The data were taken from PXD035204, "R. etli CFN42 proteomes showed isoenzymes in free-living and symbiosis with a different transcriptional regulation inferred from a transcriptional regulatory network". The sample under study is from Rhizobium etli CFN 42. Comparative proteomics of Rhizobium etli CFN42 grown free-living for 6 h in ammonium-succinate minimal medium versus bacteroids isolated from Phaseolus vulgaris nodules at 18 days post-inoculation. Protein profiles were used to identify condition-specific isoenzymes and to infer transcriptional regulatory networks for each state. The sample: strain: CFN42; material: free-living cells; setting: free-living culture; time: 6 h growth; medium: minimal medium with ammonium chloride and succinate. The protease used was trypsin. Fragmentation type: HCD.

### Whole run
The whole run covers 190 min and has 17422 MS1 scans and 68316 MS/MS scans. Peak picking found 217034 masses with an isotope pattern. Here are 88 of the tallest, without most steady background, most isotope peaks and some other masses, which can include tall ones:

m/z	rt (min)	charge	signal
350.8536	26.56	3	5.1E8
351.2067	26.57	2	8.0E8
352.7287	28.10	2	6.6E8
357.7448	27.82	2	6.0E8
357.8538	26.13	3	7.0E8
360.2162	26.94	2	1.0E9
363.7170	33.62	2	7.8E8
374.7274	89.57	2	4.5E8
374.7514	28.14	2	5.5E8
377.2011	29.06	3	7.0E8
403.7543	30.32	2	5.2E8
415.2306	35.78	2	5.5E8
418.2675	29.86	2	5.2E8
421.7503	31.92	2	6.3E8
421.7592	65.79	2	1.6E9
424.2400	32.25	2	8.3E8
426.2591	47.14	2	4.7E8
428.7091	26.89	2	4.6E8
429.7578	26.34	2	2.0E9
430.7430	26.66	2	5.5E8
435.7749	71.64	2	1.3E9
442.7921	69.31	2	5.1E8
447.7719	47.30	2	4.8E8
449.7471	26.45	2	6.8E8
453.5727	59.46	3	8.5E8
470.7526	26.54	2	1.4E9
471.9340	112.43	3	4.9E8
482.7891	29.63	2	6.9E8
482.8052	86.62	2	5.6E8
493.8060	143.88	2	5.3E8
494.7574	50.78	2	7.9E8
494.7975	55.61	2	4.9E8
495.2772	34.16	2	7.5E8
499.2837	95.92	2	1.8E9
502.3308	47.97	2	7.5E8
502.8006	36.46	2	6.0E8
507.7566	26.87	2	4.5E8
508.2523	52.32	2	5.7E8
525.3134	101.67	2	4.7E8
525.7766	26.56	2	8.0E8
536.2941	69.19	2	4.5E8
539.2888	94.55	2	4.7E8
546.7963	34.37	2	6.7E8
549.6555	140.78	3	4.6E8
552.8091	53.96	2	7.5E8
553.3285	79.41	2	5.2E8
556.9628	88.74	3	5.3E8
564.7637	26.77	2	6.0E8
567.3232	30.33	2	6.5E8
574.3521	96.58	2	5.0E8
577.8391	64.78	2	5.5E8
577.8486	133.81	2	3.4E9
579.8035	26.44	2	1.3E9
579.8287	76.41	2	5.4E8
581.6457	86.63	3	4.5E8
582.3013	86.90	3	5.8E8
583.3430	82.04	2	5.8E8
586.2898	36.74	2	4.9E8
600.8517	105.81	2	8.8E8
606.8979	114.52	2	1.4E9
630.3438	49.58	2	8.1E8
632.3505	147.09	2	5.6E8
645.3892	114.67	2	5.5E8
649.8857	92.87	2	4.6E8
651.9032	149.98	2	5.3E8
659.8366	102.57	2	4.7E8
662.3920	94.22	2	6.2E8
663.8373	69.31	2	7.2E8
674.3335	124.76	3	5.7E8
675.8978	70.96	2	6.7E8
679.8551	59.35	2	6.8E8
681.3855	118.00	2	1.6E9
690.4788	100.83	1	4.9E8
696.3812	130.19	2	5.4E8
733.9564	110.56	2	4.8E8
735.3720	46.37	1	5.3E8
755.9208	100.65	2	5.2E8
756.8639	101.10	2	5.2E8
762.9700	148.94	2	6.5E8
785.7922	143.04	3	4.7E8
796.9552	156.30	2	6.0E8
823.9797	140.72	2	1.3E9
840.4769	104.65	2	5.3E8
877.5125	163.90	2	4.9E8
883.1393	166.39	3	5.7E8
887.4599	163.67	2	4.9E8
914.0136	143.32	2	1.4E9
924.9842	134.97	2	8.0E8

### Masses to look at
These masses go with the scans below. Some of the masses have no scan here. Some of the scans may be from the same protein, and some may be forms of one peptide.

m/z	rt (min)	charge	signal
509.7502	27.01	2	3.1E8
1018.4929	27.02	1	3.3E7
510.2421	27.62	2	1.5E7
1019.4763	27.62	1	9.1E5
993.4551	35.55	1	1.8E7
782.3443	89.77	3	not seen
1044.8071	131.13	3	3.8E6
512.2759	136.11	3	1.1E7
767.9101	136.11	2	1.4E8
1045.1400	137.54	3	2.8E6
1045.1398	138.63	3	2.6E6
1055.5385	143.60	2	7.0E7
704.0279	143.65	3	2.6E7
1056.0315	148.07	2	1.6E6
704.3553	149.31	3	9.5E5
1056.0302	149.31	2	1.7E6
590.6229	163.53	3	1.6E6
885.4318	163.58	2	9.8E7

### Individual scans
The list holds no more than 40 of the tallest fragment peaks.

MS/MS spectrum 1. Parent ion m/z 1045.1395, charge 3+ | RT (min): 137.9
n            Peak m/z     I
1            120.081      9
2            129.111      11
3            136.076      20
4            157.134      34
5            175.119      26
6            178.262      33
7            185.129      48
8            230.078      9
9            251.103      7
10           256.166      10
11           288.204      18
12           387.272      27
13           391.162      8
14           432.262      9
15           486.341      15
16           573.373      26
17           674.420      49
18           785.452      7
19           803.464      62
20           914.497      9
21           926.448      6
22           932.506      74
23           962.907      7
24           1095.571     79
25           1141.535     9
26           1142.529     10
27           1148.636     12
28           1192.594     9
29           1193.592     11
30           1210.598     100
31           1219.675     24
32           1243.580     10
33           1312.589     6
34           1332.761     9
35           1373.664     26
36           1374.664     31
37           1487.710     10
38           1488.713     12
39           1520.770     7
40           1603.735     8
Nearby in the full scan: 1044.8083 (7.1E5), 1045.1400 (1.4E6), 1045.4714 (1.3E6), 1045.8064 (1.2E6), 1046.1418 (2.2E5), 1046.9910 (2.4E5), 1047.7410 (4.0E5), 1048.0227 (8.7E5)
Hits: {"LAAGFDVNHSETSSNDNYDYEETSVVLR isolated at M+1": 0.60, "LAAGFDVN(deam)HSETSSNDNYDYEETSVVLR": 0.20}
What each peak is, assuming the first: {"1210.598": "y10", "1095.571": "y9", "932.506": "y8", "803.464": "y7", "674.420": "y6", "185.129": "b2", "157.134": "a2", "1374.664": "y11 13C", "387.272": "y3", "1373.664": "y11", "573.373": "y5", "175.119": "y1", "136.076": "Y immonium", "288.204": "y2", "486.341": "y4", "1488.713": "y12 13C", "1193.592": "y10-H2O 13C", "1487.710": "y12", "1142.529": "b11 13C", "256.166": "b3", "914.497": "y8-H2O", "1141.535": "b11", "1192.594": "y10-H2O", "230.078": "ND internal", "120.081": "F immonium", "391.162": "AGFD internal", "785.452": "y7-H2O", "1312.589": "b13-NH3"}

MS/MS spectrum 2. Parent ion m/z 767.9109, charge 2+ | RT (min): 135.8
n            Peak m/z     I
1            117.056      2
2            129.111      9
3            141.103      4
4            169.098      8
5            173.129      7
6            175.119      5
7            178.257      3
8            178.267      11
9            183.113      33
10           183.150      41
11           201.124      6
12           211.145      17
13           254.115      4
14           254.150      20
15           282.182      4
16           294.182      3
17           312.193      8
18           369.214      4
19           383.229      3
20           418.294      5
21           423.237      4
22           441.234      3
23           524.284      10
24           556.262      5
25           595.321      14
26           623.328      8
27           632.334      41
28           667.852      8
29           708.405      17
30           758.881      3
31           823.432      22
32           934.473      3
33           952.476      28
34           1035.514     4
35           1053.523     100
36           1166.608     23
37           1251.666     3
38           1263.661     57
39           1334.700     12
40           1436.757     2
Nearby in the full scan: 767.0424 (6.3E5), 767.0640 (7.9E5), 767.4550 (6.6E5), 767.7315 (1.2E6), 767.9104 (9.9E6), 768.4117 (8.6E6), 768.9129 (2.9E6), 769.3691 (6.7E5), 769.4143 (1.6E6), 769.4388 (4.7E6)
Hits: {"VTAPITEDLATTFR": 0.99}
What each peak is: {"1053.523": "y9", "1263.661": "y11", "632.334": "y11^2", "183.150": "PI-CO internal", "183.113": "b2-H2O", "952.476": "y8", "1166.608": "y10", "823.432": "y7", "254.150": "b3-H2O", "211.145": "PI internal", "708.405": "y6", "595.321": "y5", "1334.700": "y12", "524.284": "y4", "623.328": "y11-H2O^2", "312.193": "PIT internal", "169.098": "AP internal", "667.852": "y12^2", "173.129": "a2", "201.124": "b2", "175.119": "y1", "556.262": "PITED internal", "423.237": "y3", "141.103": "AP-CO internal", "282.182": "API internal", "1035.514": "y9-H2O", "369.214": "b4", "441.234": "PITE internal", "383.229": "TAPI internal", "294.182": "PIT-H2O internal", "934.473": "y8-H2O"}

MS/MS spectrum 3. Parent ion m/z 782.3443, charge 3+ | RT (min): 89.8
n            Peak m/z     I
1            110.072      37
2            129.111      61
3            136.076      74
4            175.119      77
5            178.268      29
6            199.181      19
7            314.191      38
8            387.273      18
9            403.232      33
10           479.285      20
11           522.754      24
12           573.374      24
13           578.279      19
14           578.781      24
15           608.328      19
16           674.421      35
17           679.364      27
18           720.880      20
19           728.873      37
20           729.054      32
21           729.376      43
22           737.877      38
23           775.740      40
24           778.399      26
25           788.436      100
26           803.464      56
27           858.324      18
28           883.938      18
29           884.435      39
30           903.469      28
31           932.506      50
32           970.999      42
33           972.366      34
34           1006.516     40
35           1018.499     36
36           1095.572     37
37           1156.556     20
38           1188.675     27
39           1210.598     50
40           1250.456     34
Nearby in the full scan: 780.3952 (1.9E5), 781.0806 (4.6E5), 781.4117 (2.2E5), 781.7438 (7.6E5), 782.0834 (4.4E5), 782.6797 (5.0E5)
Hits: {"HSETSSNDNYDYEETSVVLR": 0.99}
What each peak is: {"175.119": "y1", "136.076": "Y immonium", "803.464": "y7", "1210.598": "y10", "932.506": "y8", "1095.572": "y9", "110.072": "H immonium", "674.421": "y6", "1250.456": "b11", "972.366": "b9", "573.374": "y5", "387.273": "y3", "858.324": "b8"}

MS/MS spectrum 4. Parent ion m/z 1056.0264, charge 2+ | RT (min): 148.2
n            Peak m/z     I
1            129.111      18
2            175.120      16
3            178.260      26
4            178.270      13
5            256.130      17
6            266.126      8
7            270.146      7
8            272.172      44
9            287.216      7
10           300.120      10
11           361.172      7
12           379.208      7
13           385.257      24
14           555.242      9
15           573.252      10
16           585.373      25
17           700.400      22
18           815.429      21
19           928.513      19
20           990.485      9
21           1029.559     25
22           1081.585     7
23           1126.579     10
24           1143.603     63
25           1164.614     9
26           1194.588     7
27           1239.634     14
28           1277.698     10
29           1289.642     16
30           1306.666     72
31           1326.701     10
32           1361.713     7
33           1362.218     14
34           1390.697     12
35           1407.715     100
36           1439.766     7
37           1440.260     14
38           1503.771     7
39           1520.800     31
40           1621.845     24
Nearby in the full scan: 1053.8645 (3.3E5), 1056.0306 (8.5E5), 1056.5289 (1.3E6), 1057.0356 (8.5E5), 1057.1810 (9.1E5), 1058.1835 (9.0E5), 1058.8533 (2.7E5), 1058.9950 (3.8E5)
Hits: {"SSVSQ(deam)TLTYNTLDDTVLPR": 0.95}
What each peak is: {"1407.715": "y12", "1306.666": "y11", "1143.603": "y10", "272.172": "y2", "1520.800": "y13", "585.373": "y5", "1029.559": "y9", "385.257": "y3", "1621.845": "y14", "700.400": "y6", "815.429": "y7", "928.513": "y8", "256.130": "b3-H2O", "1289.642": "y11-NH3", "175.120": "y1", "1390.697": "y12-NH3", "1126.579": "y10-NH3", "573.252": "b6-H2O", "1503.771": "y13-NH3", "361.172": "b4"}

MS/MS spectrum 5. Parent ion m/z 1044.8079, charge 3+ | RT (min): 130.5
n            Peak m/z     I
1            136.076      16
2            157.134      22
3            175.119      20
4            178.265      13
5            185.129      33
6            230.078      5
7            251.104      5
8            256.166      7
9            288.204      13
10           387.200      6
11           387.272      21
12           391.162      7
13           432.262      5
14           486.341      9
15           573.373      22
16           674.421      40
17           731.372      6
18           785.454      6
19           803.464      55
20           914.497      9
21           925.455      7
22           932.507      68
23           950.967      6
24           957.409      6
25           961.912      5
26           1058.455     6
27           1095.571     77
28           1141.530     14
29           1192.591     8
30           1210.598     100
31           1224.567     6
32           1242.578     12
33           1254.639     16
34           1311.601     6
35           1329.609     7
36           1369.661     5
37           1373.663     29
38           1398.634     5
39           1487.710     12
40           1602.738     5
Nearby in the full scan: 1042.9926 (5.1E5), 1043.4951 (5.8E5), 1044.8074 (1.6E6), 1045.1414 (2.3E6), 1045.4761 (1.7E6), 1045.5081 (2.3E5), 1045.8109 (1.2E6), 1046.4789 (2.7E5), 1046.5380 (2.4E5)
Compared with scan 3, the neutral mass is about 787.39 Da heavier. Recurring here: scan 3's y1, y3, y5, y6, y7, y8, y9 and y10.
Hits: {"LAAGFDVNHSETSSNDNYDYEETSVVLR": 0.99}
What each peak is: {"1210.598": "y10", "1095.571": "y9", "932.507": "y8", "803.464": "y7", "674.421": "y6", "185.129": "b2", "1373.663": "y11", "573.373": "y5", "157.134": "a2", "387.272": "y3", "175.119": "y1", "136.076": "Y immonium", "1141.530": "b11", "288.204": "y2", "1242.578": "b12", "1487.710": "y12", "486.341": "y4", "914.497": "y8-H2O", "1192.591": "y10-H2O", "925.455": "b9", "256.166": "b3", "1329.609": "b13", "391.162": "AGFD internal", "1311.601": "b13-H2O", "785.454": "y7-H2O", "1224.567": "b12-H2O", "961.912": "b18^2", "230.078": "ND internal", "1602.738": "y13", "1398.634": "b14-H2O"}

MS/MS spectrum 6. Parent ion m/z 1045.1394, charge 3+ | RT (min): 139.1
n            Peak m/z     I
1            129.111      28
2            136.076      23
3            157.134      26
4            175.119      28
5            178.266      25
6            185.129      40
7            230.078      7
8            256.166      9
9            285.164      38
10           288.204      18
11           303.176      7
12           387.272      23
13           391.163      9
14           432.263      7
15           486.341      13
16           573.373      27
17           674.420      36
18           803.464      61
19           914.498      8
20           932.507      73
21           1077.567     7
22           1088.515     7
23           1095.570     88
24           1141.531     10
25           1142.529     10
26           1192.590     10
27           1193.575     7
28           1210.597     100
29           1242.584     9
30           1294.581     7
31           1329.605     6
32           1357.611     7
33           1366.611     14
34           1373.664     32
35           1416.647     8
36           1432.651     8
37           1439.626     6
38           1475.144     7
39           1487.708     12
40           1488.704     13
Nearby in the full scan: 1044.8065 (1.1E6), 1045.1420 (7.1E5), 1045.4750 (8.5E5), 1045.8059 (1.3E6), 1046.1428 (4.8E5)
Hits: {"LAAGFDVNHSETSSNDNYDYEETSVVLR isolated at M+1": 0.65, "LAAGFDVNHSETSSN(deam)DNYDYEETSVVLR": 0.15, "LAAGFDVNHSETSSNDN(deam)YDYEETSVVLR": 0.05}
What each peak is, assuming the first: {"1210.597": "y10", "1095.570": "y9", "932.507": "y8", "803.464": "y7", "185.129": "b2", "674.420": "y6", "1373.664": "y11", "175.119": "y1", "573.373": "y5", "157.134": "a2", "387.272": "y3", "136.076": "Y immonium", "288.204": "y2", "1488.704": "y12 13C", "486.341": "y4", "1487.708": "y12", "1142.529": "b11 13C", "1141.531": "b11", "1192.590": "y10-H2O", "1242.584": "b12", "256.166": "b3", "391.163": "AGFD internal", "1416.647": "b14", "914.498": "y8-H2O", "1077.567": "y9-H2O", "230.078": "ND internal", "1193.575": "y10-NH3", "1329.605": "b13"}

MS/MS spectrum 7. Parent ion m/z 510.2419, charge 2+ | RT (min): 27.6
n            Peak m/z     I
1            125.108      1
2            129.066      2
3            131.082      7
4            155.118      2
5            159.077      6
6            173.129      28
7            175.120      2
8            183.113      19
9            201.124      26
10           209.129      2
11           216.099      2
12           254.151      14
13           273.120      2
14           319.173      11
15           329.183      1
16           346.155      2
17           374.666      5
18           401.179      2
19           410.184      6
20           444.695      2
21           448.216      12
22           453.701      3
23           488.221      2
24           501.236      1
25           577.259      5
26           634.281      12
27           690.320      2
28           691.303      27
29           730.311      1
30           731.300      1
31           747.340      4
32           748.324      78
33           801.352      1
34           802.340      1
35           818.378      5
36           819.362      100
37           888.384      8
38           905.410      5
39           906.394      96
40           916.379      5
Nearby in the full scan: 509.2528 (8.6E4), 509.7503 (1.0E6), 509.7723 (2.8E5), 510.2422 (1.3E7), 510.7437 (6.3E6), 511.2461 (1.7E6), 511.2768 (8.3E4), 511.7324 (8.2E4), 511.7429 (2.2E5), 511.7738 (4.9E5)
Hits: {"ISAGGGQ(deam)EGSR": 0.99}
What each peak is: {"819.362": "y9", "906.394": "y10", "748.324": "y8", "173.129": "a2", "691.303": "y7", "201.124": "b2", "183.113": "b2-H2O", "254.151": "b3-H2O", "634.281": "y6", "448.216": "y4", "319.173": "y3", "888.384": "y10-H2O", "131.082": "SA-CO internal", "159.077": "SA internal", "410.184": "y9^2", "374.666": "y8^2", "577.259": "y5", "453.701": "y10^2", "129.066": "AG internal", "175.120": "y1", "216.099": "SAG internal", "273.120": "SAGG internal", "346.155": "y7^2", "444.695": "y10-H2O^2", "401.179": "y9-H2O^2", "801.352": "y9-H2O", "329.183": "b4", "501.236": "precursor-H2O^2", "731.300": "y8-NH3", "802.340": "y9-NH3", "730.311": "y8-H2O"}

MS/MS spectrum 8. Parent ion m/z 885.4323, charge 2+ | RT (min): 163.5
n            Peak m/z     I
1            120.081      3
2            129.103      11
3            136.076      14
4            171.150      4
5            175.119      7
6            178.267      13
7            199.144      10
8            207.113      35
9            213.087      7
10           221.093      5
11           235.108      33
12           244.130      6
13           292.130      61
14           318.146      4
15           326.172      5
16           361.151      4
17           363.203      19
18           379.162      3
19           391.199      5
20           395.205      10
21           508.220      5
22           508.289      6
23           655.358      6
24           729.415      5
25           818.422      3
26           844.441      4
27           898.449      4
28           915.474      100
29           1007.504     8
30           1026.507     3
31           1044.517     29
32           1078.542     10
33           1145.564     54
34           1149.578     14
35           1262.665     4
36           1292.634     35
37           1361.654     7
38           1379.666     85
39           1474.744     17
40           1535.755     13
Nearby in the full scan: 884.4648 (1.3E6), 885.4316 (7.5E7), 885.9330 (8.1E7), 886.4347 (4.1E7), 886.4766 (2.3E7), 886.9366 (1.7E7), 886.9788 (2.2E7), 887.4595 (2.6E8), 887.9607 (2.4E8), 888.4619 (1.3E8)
Hits: {"AYGVSFTEPYFLGYR": 0.99}
What each peak is: {"915.474": "y7", "1379.666": "y11", "292.130": "b3", "1145.564": "y9", "207.113": "a2", "1292.634": "y10", "235.108": "b2", "1044.517": "y8", "363.203": "a4", "136.076": "Y immonium", "1535.755": "y13", "395.205": "y3", "175.119": "y1", "1361.654": "y11-H2O", "508.289": "y4", "244.130": "GVS internal", "655.358": "y5", "221.093": "YG internal", "391.199": "b4", "898.449": "y7-NH3", "818.422": "y6", "120.081": "F immonium", "1026.507": "y8-H2O"}

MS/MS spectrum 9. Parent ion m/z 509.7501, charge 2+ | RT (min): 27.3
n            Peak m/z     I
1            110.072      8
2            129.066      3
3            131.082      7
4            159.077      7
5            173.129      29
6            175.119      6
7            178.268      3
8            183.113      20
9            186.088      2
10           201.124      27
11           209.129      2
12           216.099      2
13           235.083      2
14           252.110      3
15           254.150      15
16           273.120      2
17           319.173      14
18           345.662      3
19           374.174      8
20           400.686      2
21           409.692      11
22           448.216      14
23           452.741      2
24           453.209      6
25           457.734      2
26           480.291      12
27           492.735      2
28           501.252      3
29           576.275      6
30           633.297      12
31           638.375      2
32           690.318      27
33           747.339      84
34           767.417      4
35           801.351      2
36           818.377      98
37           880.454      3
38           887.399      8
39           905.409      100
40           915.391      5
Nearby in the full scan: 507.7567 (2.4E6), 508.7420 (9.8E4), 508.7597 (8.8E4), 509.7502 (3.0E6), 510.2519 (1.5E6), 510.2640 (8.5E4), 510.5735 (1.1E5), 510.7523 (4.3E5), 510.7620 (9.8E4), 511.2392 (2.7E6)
Against scan 7, this peptide measures about 0.98 Da lighter. Shared peaks include scan 7's b2, y1, y3 and y4. Moved by the same mass, divided by the ion's charge: that scan's y5 to 576.275, y6 to 633.297, y7 to 690.318, y7^2 to 345.662, y8 to 747.339.
Hits: {"ISAGGGQEGSR": 0.99}
What each peak is: {"905.409": "y10", "818.377": "y9", "747.339": "y8", "173.129": "a2", "201.124": "b2", "690.318": "y7", "183.113": "b2-H2O", "254.150": "b3-H2O", "319.173": "y3", "448.216": "y4", "633.297": "y6", "409.692": "y9^2", "374.174": "y8^2", "887.399": "y10-H2O", "131.082": "SA-CO internal", "159.077": "SA internal", "175.119": "y1", "576.275": "y5", "453.209": "y10^2", "345.662": "y7^2", "129.066": "AG internal", "801.351": "y9-NH3", "216.099": "SAG internal", "273.120": "SAGG internal", "186.088": "GQ internal", "400.686": "y9-H2O^2"}

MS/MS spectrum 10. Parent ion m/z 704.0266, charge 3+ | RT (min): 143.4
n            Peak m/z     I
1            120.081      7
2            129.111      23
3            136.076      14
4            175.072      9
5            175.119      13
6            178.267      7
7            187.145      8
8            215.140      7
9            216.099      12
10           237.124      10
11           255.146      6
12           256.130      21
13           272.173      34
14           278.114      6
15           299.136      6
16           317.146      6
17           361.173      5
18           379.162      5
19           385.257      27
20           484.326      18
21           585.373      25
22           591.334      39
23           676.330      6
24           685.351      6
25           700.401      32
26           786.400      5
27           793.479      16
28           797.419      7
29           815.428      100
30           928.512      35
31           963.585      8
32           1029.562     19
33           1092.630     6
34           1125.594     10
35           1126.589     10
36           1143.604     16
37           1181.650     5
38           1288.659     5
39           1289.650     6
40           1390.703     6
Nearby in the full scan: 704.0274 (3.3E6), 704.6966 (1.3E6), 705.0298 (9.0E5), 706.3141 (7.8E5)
Relative to scan 4, the neutral mass is about 0.98 Da lighter. Shared peaks include scan 4's y2, y3, y5, y6, y7, y8, y9 and y10.
Hits: {"SSVSQTLTYNTLDDTVLPR": 0.99}
What each peak is: {"815.428": "y7", "928.512": "y8", "272.173": "y2", "700.401": "y6", "385.257": "y3", "585.373": "y5", "256.130": "b3-H2O", "1029.562": "y9", "484.326": "y4", "1143.604": "y10", "136.076": "Y immonium", "175.119": "y1", "216.099": "SQ internal", "1126.589": "y10-H2O 13C", "1125.594": "y10-H2O", "175.072": "b2", "187.145": "TL-CO internal", "797.419": "y7-H2O", "215.140": "TL internal", "1289.650": "y11-NH3", "685.351": "b7-H2O", "255.146": "y2-NH3", "299.136": "SQT-H2O internal", "317.146": "SQT internal", "278.114": "YN internal", "786.400": "b8-H2O", "1288.659": "y11-H2O", "379.162": "TYN internal", "361.173": "b4"}

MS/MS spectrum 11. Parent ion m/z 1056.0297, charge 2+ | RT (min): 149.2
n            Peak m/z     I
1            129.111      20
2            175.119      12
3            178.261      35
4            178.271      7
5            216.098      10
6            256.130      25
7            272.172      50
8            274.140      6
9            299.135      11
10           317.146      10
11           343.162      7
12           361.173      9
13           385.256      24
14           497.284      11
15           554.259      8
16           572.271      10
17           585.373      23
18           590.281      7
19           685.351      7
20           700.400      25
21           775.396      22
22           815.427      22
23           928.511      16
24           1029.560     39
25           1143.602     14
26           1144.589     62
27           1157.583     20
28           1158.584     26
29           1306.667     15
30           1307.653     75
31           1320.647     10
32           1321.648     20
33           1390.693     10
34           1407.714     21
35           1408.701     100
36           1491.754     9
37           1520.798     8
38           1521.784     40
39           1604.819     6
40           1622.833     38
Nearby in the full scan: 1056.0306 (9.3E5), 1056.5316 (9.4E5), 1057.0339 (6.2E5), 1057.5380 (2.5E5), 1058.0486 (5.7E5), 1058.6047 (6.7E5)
The same precursor as scan 4. A modification may sit on another residue here, which would move the fragments between the two sites. Shared peaks include that scan's y1, y2, y3, y5, y6, y7, y8 and y9.
Hits: {"SSVSQTLTYN(deam)TLDDTVLPR": 0.98}
What each peak is: {"1408.701": "y12", "1307.653": "y11", "1144.589": "y10", "272.172": "y2", "1521.784": "y13", "1029.560": "y9", "1622.833": "y14", "700.400": "y6", "256.130": "b3-H2O", "385.256": "y3", "585.373": "y5", "815.427": "y7", "928.511": "y8", "175.119": "y1", "299.135": "SQT-H2O internal", "216.098": "SQ internal", "572.271": "b6-H2O", "317.146": "SQT internal", "1390.693": "y12-H2O", "361.173": "b4", "343.162": "b4-H2O", "685.351": "b7-H2O", "590.281": "b6", "274.140": "b3", "1604.819": "y14-H2O"}

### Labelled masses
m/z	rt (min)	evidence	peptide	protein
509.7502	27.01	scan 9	ISAGGGQEGSR	omp1
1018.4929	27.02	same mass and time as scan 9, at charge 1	ISAGGGQEGSR	omp1
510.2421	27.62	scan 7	ISAGGGQ(deam)EGSR	omp1
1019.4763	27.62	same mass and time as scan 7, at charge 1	ISAGGGQ(deam)EGSR	omp1
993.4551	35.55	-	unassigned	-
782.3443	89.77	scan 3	HSETSSNDNYDYEETSVVLR	omp1
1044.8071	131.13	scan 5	LAAGFDVNHSETSSNDNYDYEETSVVLR	omp1
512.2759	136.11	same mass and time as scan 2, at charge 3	VTAPITEDLATTFR	omp1
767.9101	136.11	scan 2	VTAPITEDLATTFR	omp1
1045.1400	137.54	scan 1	LAAGFDVNHSETSSNDNYDYEETSVVLR isolated at M+1 (uncertain)	omp1
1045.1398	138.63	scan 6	LAAGFDVNHSETSSNDNYDYEETSVVLR isolated at M+1 (modification uncertain)	omp1
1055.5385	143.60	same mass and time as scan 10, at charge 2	SSVSQTLTYNTLDDTVLPR	omp1
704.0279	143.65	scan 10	SSVSQTLTYNTLDDTVLPR	omp1
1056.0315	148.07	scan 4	SSVSQ(deam)TLTYNTLDDTVLPR	omp1
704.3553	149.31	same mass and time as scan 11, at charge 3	SSVSQTLTYN(deam)TLDDTVLPR	omp1
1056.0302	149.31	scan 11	SSVSQTLTYN(deam)TLDDTVLPR	omp1
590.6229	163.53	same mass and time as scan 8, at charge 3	AYGVSFTEPYFLGYR	omp1
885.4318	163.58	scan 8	AYGVSFTEPYFLGYR	omp1

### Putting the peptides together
- Scans 1, 2, 3, 4, 5, 6, 7, 8, 9, 10 and 11: 6 peptides of Outer membrane protein assembly factor BamA (omp1, Q2K8Y0). These scans cover residues 471-538 and 572-590 of its 779 residues.